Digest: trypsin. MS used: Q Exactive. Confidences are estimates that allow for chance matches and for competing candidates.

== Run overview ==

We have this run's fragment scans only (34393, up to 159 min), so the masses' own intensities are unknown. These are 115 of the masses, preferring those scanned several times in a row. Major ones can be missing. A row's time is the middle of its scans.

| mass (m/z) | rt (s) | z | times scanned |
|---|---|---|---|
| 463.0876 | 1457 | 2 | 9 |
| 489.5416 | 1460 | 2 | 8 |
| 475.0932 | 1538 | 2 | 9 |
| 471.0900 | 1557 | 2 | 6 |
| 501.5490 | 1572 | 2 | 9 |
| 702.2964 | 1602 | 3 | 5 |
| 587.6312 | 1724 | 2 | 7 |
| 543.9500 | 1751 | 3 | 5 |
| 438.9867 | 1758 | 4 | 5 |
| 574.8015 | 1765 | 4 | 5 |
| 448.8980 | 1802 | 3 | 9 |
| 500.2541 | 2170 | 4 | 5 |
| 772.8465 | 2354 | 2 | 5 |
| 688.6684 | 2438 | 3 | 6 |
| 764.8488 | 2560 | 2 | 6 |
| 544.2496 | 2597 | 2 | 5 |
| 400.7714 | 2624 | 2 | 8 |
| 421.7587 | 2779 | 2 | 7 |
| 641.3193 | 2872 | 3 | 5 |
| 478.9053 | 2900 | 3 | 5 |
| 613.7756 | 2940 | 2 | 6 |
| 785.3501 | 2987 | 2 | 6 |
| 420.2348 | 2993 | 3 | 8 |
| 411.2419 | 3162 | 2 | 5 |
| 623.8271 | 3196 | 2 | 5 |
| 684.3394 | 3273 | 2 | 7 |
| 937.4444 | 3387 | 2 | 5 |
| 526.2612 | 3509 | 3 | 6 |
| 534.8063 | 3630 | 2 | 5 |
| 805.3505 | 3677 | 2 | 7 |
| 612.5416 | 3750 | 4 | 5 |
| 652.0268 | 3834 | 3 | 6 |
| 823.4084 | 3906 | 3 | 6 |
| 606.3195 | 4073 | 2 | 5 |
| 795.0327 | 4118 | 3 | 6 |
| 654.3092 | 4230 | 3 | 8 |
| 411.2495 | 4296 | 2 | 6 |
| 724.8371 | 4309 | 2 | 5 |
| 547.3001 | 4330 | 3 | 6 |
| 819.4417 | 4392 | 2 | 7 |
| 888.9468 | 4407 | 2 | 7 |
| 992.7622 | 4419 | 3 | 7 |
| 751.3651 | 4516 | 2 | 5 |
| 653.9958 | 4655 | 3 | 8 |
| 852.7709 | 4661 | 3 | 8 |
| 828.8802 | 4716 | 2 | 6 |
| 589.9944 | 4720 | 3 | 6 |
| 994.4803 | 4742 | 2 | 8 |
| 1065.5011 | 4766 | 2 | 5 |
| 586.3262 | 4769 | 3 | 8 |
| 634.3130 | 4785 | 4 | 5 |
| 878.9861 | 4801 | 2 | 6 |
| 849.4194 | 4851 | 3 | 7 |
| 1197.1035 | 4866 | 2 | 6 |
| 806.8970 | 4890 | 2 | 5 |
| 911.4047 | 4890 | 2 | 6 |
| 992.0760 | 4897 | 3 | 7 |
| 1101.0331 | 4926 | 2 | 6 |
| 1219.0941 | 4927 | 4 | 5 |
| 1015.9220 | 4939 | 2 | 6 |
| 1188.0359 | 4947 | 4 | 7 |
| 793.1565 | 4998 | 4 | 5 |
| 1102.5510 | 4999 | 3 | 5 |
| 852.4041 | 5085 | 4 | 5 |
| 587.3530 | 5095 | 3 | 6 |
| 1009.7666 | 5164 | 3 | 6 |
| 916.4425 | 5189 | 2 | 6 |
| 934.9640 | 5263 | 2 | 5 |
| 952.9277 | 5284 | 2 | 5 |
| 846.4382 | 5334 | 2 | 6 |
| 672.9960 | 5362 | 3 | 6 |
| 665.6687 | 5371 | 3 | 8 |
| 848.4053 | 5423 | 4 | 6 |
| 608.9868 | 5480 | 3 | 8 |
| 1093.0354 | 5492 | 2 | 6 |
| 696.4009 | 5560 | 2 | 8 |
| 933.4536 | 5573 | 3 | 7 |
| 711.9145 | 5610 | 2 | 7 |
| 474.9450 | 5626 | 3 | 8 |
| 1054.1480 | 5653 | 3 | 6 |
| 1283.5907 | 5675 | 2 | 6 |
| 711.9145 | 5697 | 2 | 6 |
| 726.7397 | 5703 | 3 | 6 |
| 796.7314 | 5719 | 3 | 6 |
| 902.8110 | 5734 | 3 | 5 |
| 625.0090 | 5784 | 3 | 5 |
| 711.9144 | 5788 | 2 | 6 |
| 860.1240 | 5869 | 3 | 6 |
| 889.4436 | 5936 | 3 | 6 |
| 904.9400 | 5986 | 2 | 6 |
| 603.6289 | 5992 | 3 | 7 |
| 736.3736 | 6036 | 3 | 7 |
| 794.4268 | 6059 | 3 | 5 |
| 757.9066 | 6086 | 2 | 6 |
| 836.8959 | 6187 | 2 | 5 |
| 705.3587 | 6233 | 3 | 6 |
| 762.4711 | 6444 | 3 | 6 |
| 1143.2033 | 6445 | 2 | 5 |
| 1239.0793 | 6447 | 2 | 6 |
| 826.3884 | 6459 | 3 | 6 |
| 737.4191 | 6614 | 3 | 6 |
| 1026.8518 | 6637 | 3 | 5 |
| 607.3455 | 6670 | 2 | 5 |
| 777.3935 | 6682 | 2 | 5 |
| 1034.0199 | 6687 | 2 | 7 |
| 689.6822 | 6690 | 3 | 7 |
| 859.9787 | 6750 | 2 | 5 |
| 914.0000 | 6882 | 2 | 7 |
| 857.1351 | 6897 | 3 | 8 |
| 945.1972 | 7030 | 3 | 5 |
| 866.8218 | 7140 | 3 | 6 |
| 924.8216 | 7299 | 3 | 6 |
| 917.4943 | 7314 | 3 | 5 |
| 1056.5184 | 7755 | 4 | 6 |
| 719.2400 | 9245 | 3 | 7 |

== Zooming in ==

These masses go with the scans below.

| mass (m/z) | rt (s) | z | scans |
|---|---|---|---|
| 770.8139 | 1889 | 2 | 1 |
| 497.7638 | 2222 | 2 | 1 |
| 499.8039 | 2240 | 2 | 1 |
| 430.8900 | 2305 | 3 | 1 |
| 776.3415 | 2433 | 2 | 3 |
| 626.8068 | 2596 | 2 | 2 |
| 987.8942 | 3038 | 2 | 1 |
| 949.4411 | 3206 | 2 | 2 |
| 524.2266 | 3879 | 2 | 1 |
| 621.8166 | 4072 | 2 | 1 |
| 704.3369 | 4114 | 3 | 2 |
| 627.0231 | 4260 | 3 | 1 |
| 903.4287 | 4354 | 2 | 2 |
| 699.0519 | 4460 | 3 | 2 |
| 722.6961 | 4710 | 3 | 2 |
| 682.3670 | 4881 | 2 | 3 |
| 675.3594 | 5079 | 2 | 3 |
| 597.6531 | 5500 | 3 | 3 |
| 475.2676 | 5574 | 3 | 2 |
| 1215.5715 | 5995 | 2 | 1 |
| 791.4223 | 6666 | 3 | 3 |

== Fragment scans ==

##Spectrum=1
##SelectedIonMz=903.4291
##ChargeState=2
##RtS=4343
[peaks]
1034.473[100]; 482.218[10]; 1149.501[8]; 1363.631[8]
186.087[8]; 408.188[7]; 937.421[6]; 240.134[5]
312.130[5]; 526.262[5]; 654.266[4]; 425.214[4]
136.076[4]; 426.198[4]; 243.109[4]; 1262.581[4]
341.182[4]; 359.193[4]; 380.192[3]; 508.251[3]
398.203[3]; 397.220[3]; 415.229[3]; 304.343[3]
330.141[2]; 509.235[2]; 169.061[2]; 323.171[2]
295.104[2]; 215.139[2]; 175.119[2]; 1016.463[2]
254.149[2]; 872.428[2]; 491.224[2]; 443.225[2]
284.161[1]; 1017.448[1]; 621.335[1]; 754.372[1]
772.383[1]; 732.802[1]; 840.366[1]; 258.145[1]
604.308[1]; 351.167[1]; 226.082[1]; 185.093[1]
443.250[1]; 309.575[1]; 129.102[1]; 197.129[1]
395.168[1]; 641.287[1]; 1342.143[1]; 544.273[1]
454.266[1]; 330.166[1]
Putative peptide: GQGSITIDPPSVGDFC[Carbamidomethyl]R (99%)
Annotation: 1034.473 y9 | 482.218 y3 | 1149.501 y10 | 1363.631 y12 | 186.087 b2 | 937.421 y8 | 240.134 internal GSI-H2O | 312.130 b4-H2O | 526.262 b6-H2O | 654.266 y5 | 425.214 b5-H2O | 426.198 b5-NH3 | 243.109 b3 | 1262.581 y11 | 341.182 internal PSVG | 359.193 internal GSIT | 415.229 a5 | 330.141 b4 | 169.061 b2-NH3 | 215.139 internal IT | 175.119 y1 | 1016.463 y9-H2O | 443.225 b5 | 284.161 internal PSV | 1017.448 y9-NH3 | 754.372 b8-H2O | 772.383 b8 | 840.366 y7 | 258.145 internal GSI | 226.082 b3-NH3 | 185.093 internal PS | 443.250 internal ITID | 197.129 internal IT-H2O | 544.273 b6 | 330.166 internal TID

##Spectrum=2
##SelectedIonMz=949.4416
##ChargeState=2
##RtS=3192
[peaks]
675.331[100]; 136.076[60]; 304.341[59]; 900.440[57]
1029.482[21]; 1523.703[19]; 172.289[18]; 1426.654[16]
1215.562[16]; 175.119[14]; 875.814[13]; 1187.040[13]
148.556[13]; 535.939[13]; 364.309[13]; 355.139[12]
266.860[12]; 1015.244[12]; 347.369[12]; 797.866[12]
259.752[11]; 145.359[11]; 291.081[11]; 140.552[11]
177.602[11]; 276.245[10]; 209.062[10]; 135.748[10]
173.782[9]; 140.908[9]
Putative peptide: YGGPPPNWEGPAPGTGSEK (90%)
Annotation: 675.331 y7 | 136.076 imm. Y | 900.440 y10 | 1029.482 y11 | 1523.703 y15 | 1426.654 y14 | 1215.562 y12

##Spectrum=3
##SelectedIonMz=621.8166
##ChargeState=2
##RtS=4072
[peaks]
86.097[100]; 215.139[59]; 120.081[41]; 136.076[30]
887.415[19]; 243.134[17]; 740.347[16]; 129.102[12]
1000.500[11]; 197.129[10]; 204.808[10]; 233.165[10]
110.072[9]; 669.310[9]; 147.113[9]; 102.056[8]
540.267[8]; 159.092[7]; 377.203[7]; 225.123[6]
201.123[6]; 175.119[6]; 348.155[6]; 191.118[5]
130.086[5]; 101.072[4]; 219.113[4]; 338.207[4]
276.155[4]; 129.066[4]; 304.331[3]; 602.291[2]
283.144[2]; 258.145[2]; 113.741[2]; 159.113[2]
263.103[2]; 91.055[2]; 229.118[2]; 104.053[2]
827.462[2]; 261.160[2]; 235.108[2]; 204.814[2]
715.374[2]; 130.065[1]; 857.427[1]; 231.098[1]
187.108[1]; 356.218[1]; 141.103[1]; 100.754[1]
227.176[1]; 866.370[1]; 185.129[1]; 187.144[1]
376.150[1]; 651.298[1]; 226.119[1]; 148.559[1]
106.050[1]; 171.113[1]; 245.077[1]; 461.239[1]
Putative peptide: EIIFAEYTEK (99%)
Annotation: 86.097 imm. L/I | 215.139 a2 | 120.081 imm. F | 136.076 imm. Y | 887.415 y7 | 243.134 b2 | 740.347 y6 | 129.102 y1-H2O | 1000.500 y8 | 233.165 internal IF-CO | 669.310 y5 | 147.113 y1 | 102.056 a1 | 540.267 y4 | 377.203 y3 | 225.123 b2-H2O | 348.155 internal FAE | 191.118 internal FA-CO | 130.086 y1-NH3 | 219.113 internal FA | 338.207 b3-H2O | 276.155 y2 | 258.145 y2-H2O | 261.160 internal IF | 231.098 internal TE | 356.218 b3 | 227.176 internal II | 651.298 y5-H2O | 461.239 internal IFAE

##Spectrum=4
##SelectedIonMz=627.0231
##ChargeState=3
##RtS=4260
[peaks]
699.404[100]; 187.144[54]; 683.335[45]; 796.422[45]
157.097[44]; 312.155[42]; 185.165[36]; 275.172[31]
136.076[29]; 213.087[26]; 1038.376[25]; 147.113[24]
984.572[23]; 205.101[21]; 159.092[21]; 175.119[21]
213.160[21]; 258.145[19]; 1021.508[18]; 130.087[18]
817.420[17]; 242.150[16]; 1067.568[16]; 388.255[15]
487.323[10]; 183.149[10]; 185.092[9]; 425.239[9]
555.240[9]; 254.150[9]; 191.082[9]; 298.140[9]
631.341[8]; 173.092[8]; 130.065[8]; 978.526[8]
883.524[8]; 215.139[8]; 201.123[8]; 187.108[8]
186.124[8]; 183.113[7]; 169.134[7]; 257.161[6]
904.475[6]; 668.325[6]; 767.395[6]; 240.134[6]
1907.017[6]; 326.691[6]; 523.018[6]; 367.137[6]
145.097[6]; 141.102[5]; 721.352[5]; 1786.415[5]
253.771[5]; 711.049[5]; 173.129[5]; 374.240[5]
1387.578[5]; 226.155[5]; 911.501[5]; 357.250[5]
Putative peptide: KPAEEQIVTALPDVIQK (99%)
Annotation: 699.404 y6 | 683.335 b6 | 796.422 b7 | 312.155 internal PDV | 275.172 y2 | 147.113 y1 | 984.572 y9 | 258.145 y2-NH3 | 130.087 y1-NH3 | 1067.568 b10 | 388.255 y3 | 487.323 y4 | 425.239 internal LPDV | 555.240 internal PAEEQ | 298.140 internal PAE | 978.526 b9-H2O | 883.524 y8 | 257.161 y2-H2O | 668.325 internal PAEEQI | 226.155 b2

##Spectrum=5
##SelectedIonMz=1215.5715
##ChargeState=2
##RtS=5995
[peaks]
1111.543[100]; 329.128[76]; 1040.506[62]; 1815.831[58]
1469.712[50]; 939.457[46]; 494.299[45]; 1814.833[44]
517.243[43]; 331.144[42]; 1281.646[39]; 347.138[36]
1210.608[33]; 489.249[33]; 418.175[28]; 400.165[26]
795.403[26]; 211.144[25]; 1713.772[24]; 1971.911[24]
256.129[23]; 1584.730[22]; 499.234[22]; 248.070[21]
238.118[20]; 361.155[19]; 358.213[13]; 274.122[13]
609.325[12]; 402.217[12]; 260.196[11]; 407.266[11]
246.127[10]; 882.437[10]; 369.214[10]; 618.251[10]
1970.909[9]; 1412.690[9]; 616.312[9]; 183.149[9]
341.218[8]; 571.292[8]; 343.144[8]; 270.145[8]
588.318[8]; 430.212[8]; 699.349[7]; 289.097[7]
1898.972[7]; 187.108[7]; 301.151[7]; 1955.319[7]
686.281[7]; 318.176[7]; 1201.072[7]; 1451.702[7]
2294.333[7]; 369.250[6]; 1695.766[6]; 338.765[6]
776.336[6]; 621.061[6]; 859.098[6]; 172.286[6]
Putative peptide: VSC[Carbamidomethyl]LGVTEDGMAVATGSWDSFLK (99%)
Annotation: 1111.543 y10 | 329.128 b3-H2O | 1040.506 y9 | 1815.831 y17 13C | 1469.712 y14 | 939.457 y8 | 494.299 y4 | 1814.833 y17 | 517.243 b5 | 331.144 internal C[Carbamidomethyl]LG | 1281.646 y12 | 347.138 b3 | 1210.608 y11 | 489.249 a5 | 418.175 internal SC[Carbamidomethyl]LG | 795.403 y6 | 1713.772 y16 | 1584.730 y15 | 499.234 b5-H2O | 248.070 internal SC[Carbamidomethyl] | 361.155 internal SC[Carbamidomethyl]L | 274.122 internal C[Carbamidomethyl]L | 609.325 y5 | 260.196 y2 | 407.266 y3 | 246.127 internal C[Carbamidomethyl]L-CO | 882.437 y7 | 1970.909 y19 | 1412.690 y13 | 616.312 b6 | 343.144 internal SC[Carbamidomethyl]L-H2O | 588.318 a6 | 430.212 internal C[Carbamidomethyl]LGV | 699.349 b7-H2O | 187.108 b2 | 1451.702 y14-H2O | 1695.766 y16-H2O

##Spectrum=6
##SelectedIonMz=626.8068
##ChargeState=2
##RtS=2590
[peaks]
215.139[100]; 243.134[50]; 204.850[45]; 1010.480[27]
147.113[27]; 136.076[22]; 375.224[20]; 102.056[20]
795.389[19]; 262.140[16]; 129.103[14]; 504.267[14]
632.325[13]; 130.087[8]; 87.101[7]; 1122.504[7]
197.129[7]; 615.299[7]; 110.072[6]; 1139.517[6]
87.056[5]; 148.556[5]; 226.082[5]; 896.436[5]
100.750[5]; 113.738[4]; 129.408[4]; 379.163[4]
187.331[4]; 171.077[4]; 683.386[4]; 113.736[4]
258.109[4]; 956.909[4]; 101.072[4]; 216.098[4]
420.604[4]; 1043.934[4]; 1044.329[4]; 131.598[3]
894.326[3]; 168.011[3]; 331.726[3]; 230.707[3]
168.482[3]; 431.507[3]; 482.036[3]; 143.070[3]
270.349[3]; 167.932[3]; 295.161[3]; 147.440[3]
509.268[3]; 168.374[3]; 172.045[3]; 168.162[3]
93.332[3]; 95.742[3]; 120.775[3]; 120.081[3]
Putative peptide: unassigned

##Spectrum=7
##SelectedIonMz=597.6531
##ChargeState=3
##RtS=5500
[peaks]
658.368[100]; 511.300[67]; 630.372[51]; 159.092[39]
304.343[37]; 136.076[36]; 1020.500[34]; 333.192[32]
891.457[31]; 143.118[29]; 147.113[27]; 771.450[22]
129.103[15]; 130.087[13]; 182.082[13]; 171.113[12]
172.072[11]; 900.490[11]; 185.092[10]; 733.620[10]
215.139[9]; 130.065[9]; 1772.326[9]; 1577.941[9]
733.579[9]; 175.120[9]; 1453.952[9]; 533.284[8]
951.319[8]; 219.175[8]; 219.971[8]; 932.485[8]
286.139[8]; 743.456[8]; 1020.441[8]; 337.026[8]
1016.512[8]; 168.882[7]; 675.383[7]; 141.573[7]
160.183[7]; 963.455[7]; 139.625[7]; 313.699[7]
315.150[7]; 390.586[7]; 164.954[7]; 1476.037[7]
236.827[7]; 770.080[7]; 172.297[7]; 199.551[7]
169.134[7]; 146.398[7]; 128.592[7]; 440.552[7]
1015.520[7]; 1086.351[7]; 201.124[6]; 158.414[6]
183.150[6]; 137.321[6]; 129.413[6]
Putative peptide: RSPLGFLEDTTQIWK (99%)
Annotation: 658.368 b6 | 511.300 b5 | 630.372 a6 | 159.092 imm. W | 1020.500 y8 | 333.192 y2 | 891.457 y7 | 143.118 internal LG-CO | 147.113 y1 | 771.450 b7 | 129.103 y1-H2O | 130.087 y1-NH3 | 171.113 internal LG | 900.490 b8 | 185.092 internal SP | 743.456 a7 | 675.383 y5 | 1015.520 b9

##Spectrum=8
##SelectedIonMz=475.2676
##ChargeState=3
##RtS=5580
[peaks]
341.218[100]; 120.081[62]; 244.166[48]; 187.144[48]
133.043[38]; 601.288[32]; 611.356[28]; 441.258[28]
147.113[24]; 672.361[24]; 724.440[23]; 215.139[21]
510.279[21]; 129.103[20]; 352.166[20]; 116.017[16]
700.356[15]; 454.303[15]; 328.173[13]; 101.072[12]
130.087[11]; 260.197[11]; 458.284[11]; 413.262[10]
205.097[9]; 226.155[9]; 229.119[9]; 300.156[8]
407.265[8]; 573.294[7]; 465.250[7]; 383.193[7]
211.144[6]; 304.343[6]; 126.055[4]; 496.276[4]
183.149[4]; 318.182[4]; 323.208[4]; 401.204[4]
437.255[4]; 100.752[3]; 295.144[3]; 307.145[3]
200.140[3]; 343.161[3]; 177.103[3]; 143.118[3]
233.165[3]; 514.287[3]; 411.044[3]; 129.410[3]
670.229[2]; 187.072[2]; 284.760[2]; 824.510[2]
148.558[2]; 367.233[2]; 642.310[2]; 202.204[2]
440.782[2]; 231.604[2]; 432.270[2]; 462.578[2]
Putative peptide: RNGLC[Carbamidomethyl]VLGFFLK (99%)
Annotation: 120.081 imm. F | 133.043 imm. C(cam) | 601.288 b5 | 611.356 y5 | 441.258 b4 | 147.113 y1 | 672.361 a6 | 724.440 y6 | 129.103 y1-H2O | 352.166 internal GFF | 700.356 b6 | 328.173 b3 | 130.087 y1-NH3 | 260.197 y2 | 413.262 a4 | 407.265 y3 | 573.294 a5 | 465.250 internal LGFF | 318.182 internal LGF

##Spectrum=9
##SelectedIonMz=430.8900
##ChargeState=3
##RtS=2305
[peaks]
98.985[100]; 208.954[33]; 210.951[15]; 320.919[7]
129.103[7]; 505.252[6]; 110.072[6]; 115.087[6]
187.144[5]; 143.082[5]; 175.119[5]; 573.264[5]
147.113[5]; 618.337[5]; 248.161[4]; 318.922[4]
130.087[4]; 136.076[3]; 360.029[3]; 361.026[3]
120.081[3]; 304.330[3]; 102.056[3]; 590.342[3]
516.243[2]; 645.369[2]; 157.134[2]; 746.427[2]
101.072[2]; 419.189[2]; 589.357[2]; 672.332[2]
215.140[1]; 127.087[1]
Putative peptide: RYQGLVGPEDR picked at isotope +1 (85%); or something else (15%)
Annotation: 505.252 b4 | 175.119 y1 | 573.264 y5 | 618.337 b5 | 136.076 imm. Y | 102.056 imm. E | 590.342 a5 | 516.243 y4 | 101.072 imm. Q | 419.189 y3 | 672.332 y6

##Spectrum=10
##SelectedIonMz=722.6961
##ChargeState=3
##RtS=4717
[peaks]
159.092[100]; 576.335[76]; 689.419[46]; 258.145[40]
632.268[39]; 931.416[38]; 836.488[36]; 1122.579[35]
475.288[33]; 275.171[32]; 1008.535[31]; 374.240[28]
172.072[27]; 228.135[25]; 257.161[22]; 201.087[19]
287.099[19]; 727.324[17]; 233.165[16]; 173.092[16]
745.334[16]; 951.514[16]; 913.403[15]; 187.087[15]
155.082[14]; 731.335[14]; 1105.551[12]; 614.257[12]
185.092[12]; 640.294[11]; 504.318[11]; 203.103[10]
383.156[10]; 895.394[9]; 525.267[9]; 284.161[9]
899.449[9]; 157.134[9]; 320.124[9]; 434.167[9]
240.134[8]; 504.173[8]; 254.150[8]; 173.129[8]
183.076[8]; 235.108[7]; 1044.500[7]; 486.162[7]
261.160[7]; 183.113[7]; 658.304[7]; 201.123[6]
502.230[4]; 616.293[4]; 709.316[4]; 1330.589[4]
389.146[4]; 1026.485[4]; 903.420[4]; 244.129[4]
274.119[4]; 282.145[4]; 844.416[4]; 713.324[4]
Putative peptide: EAVKDDSWLNGDFITTVQK (99%)
Annotation: 159.092 imm. W | 576.335 y5 | 689.419 y6 | 258.145 y2-NH3 | 931.416 b8 | 836.488 y7 | 1122.579 y10 | 475.288 y4 | 275.171 y2 | 1008.535 y9 | 374.240 y3 | 172.072 internal NG | 228.135 internal LN | 257.161 y2-H2O | 201.087 b2 | 287.099 internal NGD | 727.324 b7-H2O | 233.165 internal FI-CO | 173.092 a2 | 745.334 b7 | 951.514 y8 | 913.403 b8-H2O | 1105.551 y10-NH3 | 185.092 internal TT-H2O | 640.294 b6-H2O | 203.103 internal TT | 525.267 b5-H2O | 320.124 internal GDF | 434.167 internal NGDF | 504.173 internal DDSW | 173.129 internal TV-CO | 183.076 b2-H2O | 1044.500 b9 | 261.160 internal FI | 183.113 internal TV-H2O | 658.304 b6 | 201.123 internal TV | 502.230 internal DSWL | 1330.589 b12 | 389.146 internal DSW | 1026.485 b9-H2O | 903.420 a8 | 244.129 internal KD | 274.119 internal SW | 282.145 b3-H2O

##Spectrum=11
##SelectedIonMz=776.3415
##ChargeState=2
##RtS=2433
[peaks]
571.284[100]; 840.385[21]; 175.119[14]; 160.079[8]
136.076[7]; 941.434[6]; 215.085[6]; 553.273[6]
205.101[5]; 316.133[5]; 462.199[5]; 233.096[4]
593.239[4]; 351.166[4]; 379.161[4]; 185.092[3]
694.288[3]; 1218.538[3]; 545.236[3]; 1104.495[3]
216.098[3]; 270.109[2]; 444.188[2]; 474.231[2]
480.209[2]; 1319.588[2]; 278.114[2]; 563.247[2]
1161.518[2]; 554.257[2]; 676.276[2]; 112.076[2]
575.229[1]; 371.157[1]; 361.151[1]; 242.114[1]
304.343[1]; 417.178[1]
Putative peptide: MTTGGYTPGDPPSDR (99%)
Annotation: 571.284 y5 | 840.385 y8 | 175.119 y1 | 136.076 imm. Y | 941.434 y9 | 215.085 b2-H2O | 553.273 y5-H2O | 205.101 a2 | 316.133 b3-H2O | 233.096 b2 | 593.239 b6-H2O | 379.161 internal TGGY | 185.092 internal PS | 694.288 b7-H2O | 1218.538 y12 | 1104.495 y10 | 216.098 internal TGG | 270.109 internal PGD | 474.231 y4 | 1319.588 y13 | 278.114 internal GGY | 1161.518 y11 | 554.257 y5-NH3 | 371.157 internal TPGD

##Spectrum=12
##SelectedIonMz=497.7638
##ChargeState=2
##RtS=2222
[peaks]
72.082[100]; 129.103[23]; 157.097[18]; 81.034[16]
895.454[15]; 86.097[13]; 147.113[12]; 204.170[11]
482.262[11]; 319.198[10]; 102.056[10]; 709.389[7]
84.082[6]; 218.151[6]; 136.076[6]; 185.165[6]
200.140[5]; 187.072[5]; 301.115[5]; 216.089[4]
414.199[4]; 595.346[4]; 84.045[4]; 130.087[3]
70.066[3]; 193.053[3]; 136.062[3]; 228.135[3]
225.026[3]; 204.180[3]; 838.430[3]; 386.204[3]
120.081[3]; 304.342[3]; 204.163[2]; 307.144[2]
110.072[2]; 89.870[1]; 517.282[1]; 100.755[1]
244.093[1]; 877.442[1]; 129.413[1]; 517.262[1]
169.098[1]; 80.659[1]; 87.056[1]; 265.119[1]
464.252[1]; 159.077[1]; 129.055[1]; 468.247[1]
Putative peptide: VGENIYTAK (99%)
Annotation: 72.082 imm. V | 129.103 a2 | 157.097 b2 | 895.454 y8 | 86.097 imm. L/I | 147.113 y1 | 482.262 y4 | 319.198 y3 | 102.056 imm. E | 709.389 y6 | 84.082 imm. K-NH3 | 218.151 y2 | 136.076 imm. Y | 200.140 y2-H2O | 187.072 internal GE | 301.115 internal GEN | 414.199 internal GENI | 595.346 y5 | 84.045 imm. E-H2O | 130.087 y1-NH3 | 228.135 internal NI | 838.430 y7 | 244.093 internal EN | 877.442 y8-H2O | 87.056 imm. N | 265.119 internal YT | 464.252 y4-H2O | 159.077 internal GE-CO

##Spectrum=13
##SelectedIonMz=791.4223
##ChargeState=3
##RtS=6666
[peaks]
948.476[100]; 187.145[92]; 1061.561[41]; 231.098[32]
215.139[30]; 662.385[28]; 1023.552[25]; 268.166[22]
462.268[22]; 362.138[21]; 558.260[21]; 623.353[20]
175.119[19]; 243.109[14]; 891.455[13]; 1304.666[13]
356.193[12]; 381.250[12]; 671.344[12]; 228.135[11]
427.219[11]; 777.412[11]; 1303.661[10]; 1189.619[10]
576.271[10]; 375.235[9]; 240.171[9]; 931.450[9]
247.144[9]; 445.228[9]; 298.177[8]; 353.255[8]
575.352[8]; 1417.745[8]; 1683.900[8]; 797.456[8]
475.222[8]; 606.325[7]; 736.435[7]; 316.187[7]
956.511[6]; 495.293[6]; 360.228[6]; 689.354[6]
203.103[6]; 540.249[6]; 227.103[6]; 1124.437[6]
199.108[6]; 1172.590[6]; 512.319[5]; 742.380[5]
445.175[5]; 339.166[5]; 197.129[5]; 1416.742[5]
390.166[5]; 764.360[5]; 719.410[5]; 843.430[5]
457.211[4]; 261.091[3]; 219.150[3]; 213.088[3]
Putative peptide: TITEMLPGILNQLGNDSLSSLR (99%)
Annotation: 948.476 y9 | 187.145 a2 | 1061.561 y10 | 231.098 internal TE | 215.139 b2 | 662.385 y6 | 268.166 internal LPG | 462.268 y4 | 362.138 internal TEM | 558.260 b5-H2O | 623.353 internal PGILNQ | 175.119 y1 | 243.109 internal NQ | 891.455 y8 | 1304.666 y12 13C | 356.193 internal LNQ | 381.250 internal LPGI | 671.344 b6-H2O | 228.135 internal LN | 427.219 b4-H2O | 777.412 y7 | 1303.661 y12 | 1189.619 y11 | 576.271 b5 | 375.235 y3 | 931.450 y9-NH3 | 445.228 b4 | 298.177 b3-H2O | 575.352 y5 | 1417.745 y13 13C | 1683.900 y16 | 475.222 internal ITEM | 316.187 b3 | 956.511 b9 | 495.293 internal PGILN | 689.354 b6 | 203.103 internal TE-CO | 1172.590 y11-NH3 | 197.129 b2-H2O | 1416.742 y13 | 843.430 b8 | 261.091 internal EM | 213.088 internal TE-H2O

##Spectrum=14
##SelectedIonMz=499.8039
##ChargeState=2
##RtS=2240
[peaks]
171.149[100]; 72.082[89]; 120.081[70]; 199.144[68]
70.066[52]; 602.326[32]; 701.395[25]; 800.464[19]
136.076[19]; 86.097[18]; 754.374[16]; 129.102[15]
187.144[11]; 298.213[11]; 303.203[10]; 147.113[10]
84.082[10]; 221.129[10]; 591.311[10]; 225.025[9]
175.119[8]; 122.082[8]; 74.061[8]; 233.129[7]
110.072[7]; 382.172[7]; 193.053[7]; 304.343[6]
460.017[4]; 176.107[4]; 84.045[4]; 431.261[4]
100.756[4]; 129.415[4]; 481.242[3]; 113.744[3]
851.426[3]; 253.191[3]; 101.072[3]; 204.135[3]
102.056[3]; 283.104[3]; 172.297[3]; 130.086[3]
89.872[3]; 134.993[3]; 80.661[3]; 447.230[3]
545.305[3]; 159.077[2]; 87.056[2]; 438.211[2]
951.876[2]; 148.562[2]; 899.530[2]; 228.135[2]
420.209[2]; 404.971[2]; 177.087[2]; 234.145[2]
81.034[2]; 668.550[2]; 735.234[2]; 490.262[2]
Putative peptide: VVVVGNGAVGK (99%)
Annotation: 171.149 a2 | 72.082 imm. V | 199.144 b2 | 602.326 y7 | 701.395 y8 | 800.464 y9 | 129.102 y1-H2O | 298.213 b3 | 303.203 y3 | 147.113 y1 | 84.082 imm. K-NH3 | 431.261 y5 | 204.135 y2 | 130.086 y1-NH3 | 545.305 y6 | 87.056 imm. N | 899.530 y10 | 228.135 internal GAV

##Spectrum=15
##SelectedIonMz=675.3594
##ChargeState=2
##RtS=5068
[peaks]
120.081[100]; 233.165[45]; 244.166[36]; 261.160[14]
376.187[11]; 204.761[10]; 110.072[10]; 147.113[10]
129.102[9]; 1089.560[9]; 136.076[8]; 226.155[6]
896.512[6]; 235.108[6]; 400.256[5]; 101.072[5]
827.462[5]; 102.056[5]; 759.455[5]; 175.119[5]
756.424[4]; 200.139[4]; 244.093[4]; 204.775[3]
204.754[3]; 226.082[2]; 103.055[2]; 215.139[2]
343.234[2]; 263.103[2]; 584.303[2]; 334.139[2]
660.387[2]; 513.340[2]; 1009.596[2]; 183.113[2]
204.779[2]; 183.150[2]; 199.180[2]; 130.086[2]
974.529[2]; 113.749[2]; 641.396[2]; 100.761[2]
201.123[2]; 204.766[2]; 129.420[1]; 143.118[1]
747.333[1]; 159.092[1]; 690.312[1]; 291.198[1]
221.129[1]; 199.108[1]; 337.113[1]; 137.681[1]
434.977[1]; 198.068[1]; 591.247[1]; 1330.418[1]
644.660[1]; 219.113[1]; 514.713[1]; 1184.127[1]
Putative peptide: FLDFADQLGVPK (99%)
Annotation: 120.081 imm. F | 233.165 a2 | 244.166 y2 | 261.160 b2 | 376.187 b3 | 147.113 y1 | 129.102 y1-H2O | 1089.560 y10 | 226.155 y2-H2O | 235.108 internal DF-CO | 400.256 y4 | 101.072 imm. Q | 827.462 y8 | 756.424 y7 | 244.093 internal DQ | 343.234 y3 | 263.103 internal DF | 334.139 internal DFA | 513.340 y5 | 130.086 y1-NH3 | 974.529 y9 | 641.396 y6 | 219.113 internal FA

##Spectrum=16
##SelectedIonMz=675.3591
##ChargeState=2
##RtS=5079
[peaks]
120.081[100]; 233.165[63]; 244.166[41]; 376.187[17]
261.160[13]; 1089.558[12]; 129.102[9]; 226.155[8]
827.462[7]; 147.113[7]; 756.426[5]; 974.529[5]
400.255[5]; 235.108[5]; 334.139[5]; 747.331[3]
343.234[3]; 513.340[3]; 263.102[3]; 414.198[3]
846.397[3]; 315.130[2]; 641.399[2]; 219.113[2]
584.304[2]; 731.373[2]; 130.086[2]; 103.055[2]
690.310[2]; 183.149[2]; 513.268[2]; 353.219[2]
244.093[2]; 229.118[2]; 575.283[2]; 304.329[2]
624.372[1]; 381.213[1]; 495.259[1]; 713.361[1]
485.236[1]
The same precursor as scan 15 and at about the same time. The peaks in common include that scan's y3, y4, y5, y6, y7, y8, y9 and y10.
Putative peptide: FLDFADQLGVPK (99%)
Annotation: 120.081 imm. F | 233.165 a2 | 244.166 y2 | 376.187 b3 | 261.160 b2 | 1089.558 y10 | 129.102 y1-H2O | 226.155 y2-H2O | 827.462 y8 | 147.113 y1 | 756.426 y7 | 974.529 y9 | 400.255 y4 | 235.108 internal DF-CO | 334.139 internal DFA | 343.234 y3 | 513.340 y5 | 263.102 internal DF | 414.198 internal DQLG | 315.130 internal ADQ | 641.399 y6 | 219.113 internal FA | 130.086 y1-NH3 | 244.093 internal DQ | 229.118 internal LD | 624.372 y6-NH3

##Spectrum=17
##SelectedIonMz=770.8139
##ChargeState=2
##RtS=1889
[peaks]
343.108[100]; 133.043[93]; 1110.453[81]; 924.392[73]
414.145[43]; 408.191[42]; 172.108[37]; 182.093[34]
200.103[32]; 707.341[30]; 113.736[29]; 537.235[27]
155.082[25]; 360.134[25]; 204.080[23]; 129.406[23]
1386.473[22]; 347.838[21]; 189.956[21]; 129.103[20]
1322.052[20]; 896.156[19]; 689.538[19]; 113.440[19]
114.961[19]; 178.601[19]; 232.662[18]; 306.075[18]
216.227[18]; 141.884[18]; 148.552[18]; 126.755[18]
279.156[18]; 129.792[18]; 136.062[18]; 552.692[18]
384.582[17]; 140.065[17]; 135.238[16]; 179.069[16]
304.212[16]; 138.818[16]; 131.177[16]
Putative peptide: QAC[Carbamidomethyl]AGEGC[Carbamidomethyl]GLEC[Carbamidomethyl]TK (99%)
Annotation: 343.108 b3-NH3 | 133.043 imm. C(cam) | 1110.453 y10 | 924.392 y8 | 414.145 b4-NH3 | 408.191 y3 | 172.108 a2 | 182.093 b2-H2O | 200.103 b2 | 707.341 y6 | 537.235 y4 | 360.134 b3 | 129.103 y1-H2O

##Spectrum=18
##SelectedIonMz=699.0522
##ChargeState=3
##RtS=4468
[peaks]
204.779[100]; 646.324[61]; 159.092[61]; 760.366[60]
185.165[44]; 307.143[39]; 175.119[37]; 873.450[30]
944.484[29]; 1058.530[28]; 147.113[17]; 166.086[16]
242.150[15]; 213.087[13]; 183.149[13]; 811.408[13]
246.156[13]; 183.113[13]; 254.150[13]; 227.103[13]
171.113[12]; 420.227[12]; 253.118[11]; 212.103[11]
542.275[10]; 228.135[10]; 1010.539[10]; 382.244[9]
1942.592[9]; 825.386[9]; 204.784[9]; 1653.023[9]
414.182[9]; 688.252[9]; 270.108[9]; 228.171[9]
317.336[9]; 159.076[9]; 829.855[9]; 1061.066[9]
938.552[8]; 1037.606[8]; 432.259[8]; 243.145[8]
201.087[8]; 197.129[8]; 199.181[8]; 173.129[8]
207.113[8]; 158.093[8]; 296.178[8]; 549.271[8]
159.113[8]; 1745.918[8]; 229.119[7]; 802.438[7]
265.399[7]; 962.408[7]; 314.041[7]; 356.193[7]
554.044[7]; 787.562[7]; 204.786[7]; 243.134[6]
Putative peptide: LVKPGVC[Carbamidomethyl]LGLNAINPELC[Carbamidomethyl]K (99%)
Annotation: 646.324 y5 | 760.366 y6 | 185.165 a2 | 307.143 y2 | 873.450 y7 | 944.484 y8 | 1058.530 y9 | 147.113 y1 | 254.150 internal PGV | 420.227 y3 | 382.244 internal VKPG | 414.182 internal PGVC[Carbamidomethyl] | 549.271 y4 | 356.193 internal GLNA

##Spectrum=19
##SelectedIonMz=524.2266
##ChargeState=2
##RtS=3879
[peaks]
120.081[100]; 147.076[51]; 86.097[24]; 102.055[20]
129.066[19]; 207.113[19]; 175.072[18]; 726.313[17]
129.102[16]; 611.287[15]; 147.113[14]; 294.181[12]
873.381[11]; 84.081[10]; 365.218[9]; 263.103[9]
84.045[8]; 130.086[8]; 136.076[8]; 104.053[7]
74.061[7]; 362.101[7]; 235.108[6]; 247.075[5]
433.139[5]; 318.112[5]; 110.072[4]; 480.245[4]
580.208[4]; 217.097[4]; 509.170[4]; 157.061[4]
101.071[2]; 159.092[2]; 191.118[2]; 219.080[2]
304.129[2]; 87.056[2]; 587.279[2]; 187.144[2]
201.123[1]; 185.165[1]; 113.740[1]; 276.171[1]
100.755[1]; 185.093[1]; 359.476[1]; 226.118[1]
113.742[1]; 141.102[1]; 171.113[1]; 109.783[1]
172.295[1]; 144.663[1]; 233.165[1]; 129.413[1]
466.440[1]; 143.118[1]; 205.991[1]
Putative peptide: SSFDMDAFK (99%)
Annotation: 120.081 imm. F | 147.076 a2 | 207.113 internal SF-CO | 175.072 b2 | 726.313 y6 | 129.102 y1-H2O | 611.287 y5 | 147.113 y1 | 294.181 y2 | 873.381 y7 | 84.081 imm. K-NH3 | 365.218 y3 | 263.103 internal FD | 130.086 y1-NH3 | 104.053 imm. M | 362.101 internal DMD | 235.108 internal SF | 247.075 internal DM | 433.139 internal DMDA | 318.112 internal MDA | 480.245 y4 | 217.097 internal SF-H2O | 509.170 internal FDMD | 157.061 b2-H2O | 219.080 internal DM-CO | 304.129 b3-H2O | 276.171 y2-H2O

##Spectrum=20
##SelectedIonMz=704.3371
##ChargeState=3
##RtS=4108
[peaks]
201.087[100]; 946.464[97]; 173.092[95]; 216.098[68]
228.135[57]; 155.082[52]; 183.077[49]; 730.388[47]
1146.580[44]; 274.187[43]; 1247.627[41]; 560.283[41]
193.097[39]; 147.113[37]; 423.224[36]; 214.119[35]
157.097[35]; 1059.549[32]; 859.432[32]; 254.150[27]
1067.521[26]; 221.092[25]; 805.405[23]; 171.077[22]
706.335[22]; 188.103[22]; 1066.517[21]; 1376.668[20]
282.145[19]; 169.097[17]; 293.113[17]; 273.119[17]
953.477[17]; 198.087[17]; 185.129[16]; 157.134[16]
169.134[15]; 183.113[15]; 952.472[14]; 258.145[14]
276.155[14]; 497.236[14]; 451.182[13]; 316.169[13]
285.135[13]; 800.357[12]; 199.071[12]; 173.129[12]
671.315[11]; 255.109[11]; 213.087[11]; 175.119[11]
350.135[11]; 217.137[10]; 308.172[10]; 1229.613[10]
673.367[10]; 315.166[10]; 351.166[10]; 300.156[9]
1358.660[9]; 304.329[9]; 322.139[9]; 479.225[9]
Putative peptide: EAVNTGYETSLSEGLHFEK (99%)
Annotation: 201.087 b2 | 946.464 y8 | 173.092 a2 | 216.098 internal NT | 183.077 b2-H2O | 730.388 y6 | 1146.580 y10 | 1247.627 y11 | 560.283 y4 | 193.097 internal GY-CO | 147.113 y1 | 423.224 y3 | 214.119 internal VN | 1059.549 y9 | 859.432 y7 | 221.092 internal GY | 188.103 internal NT-CO | 1376.668 y12 | 282.145 b3-H2O | 293.113 internal YE | 273.119 internal NTG | 198.087 internal NT-H2O | 258.145 y2-H2O | 276.155 y2 | 497.236 b5-H2O | 451.182 internal TGYE | 285.135 internal HF | 255.109 internal NTG-H2O | 350.135 internal GYE | 308.172 internal GLH | 1229.613 y11-H2O | 673.367 y5 | 315.166 internal VNT | 300.156 b3 | 1358.660 y12-H2O | 322.139 internal TGY
Another precursor seems to contribute: GVAINFVTTDDVR, charge 2, m/z 703.87; its peaks: 157.097 b2 | 175.119 y1 | 228.135 b3 | 274.187 y2 | 706.335 y6 | 805.405 y7 | 952.472 y8 | 1066.517 y9

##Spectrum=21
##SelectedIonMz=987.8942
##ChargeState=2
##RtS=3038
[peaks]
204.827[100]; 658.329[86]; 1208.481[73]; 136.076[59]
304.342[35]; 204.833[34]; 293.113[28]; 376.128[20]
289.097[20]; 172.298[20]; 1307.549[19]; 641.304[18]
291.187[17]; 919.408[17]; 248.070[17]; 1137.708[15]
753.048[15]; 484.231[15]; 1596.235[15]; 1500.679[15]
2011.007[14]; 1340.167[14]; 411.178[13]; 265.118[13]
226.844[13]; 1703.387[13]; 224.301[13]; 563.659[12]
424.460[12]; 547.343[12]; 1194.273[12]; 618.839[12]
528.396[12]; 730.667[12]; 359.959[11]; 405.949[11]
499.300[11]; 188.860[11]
Putative peptide: YESC[Carbamidomethyl]QVC[Carbamidomethyl]EC[Carbamidomethyl]TPNNWK (90%)
Annotation: 658.329 y5 | 1208.481 y9 | 136.076 imm. Y | 293.113 b2 | 376.128 internal SC[Carbamidomethyl]Q | 1307.549 y10 | 641.304 y5-NH3 | 919.408 y7 | 265.118 a2

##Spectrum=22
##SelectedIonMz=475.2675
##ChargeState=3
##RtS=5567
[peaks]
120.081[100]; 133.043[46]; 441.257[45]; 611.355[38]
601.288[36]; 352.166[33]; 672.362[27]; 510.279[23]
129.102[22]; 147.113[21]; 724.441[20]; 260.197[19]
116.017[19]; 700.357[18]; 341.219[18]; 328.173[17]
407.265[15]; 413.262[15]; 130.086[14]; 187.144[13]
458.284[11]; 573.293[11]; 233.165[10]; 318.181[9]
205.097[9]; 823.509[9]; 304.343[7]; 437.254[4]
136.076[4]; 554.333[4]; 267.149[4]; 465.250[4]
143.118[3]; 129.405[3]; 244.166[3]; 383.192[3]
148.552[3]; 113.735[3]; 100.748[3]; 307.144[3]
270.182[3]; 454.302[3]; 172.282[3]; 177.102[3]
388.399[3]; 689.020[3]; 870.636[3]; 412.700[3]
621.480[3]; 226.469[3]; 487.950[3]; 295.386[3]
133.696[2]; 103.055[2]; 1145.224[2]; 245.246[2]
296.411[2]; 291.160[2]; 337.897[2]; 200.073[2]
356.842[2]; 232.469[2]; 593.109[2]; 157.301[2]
Same precursor as scan 8 and at about the same time. The peaks in common include scan 8's b4, b5, b6, y1, y2, y3, y5 and y6.
Putative peptide: RNGLC[Carbamidomethyl]VLGFFLK (99%)
Annotation: 120.081 imm. F | 133.043 imm. C(cam) | 441.257 b4 | 611.355 y5 | 601.288 b5 | 352.166 internal GFF | 672.362 a6 | 129.102 y1-H2O | 147.113 y1 | 724.441 y6 | 260.197 y2 | 700.357 b6 | 328.173 b3 | 407.265 y3 | 413.262 a4 | 130.086 y1-NH3 | 573.293 a5 | 318.181 internal LGF | 205.097 internal GF | 823.509 y7 | 554.333 y4 | 465.250 internal LGFF | 270.182 internal VLG | 177.102 internal GF-CO

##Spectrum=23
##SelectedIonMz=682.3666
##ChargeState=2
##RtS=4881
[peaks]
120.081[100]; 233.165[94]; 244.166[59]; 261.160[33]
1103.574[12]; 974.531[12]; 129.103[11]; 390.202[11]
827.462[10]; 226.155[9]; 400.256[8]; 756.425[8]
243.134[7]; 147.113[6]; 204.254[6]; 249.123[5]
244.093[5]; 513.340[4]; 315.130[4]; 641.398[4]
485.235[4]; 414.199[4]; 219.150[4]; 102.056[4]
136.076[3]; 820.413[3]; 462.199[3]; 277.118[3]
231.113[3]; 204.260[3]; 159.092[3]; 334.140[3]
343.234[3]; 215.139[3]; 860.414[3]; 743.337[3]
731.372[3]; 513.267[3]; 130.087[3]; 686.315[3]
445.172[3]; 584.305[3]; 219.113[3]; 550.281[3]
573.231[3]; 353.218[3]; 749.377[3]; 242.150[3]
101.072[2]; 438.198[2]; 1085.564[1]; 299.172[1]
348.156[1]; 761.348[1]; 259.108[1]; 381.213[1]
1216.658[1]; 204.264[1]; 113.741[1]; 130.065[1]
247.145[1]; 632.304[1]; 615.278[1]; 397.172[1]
Putative peptide: unidentified

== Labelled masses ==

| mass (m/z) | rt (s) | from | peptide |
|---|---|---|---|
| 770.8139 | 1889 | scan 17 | QAC[Carbamidomethyl]AGEGC[Carbamidomethyl]GLEC[Carbamidomethyl]TK |
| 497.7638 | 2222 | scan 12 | VGENIYTAK |
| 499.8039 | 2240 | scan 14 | VVVVGNGAVGK |
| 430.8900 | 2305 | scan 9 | RYQGLVGPEDR picked at isotope +1 |
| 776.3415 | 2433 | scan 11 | MTTGGYTPGDPPSDR |
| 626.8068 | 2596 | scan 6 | unlabelled |
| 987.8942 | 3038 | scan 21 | YESC[Carbamidomethyl]QVC[Carbamidomethyl]EC[Carbamidomethyl]TPNNWK |
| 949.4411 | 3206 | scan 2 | YGGPPPNWEGPAPGTGSEK |
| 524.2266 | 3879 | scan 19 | SSFDMDAFK |
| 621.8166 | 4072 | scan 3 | EIIFAEYTEK |
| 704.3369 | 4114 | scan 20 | EAVNTGYETSLSEGLHFEK |
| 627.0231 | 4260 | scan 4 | KPAEEQIVTALPDVIQK |
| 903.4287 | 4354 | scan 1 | GQGSITIDPPSVGDFC[Carbamidomethyl]R |
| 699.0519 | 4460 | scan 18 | LVKPGVC[Carbamidomethyl]LGLNAINPELC[Carbamidomethyl]K |
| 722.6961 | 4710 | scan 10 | EAVKDDSWLNGDFITTVQK |
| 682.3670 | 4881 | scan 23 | unlabelled |
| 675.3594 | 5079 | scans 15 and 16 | FLDFADQLGVPK |
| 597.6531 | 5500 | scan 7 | RSPLGFLEDTTQIWK |
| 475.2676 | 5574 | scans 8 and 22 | RNGLC[Carbamidomethyl]VLGFFLK |
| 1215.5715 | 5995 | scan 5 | VSC[Carbamidomethyl]LGVTEDGMAVATGSWDSFLK |
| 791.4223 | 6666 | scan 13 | TITEMLPGILNQLGNDSLSSLR |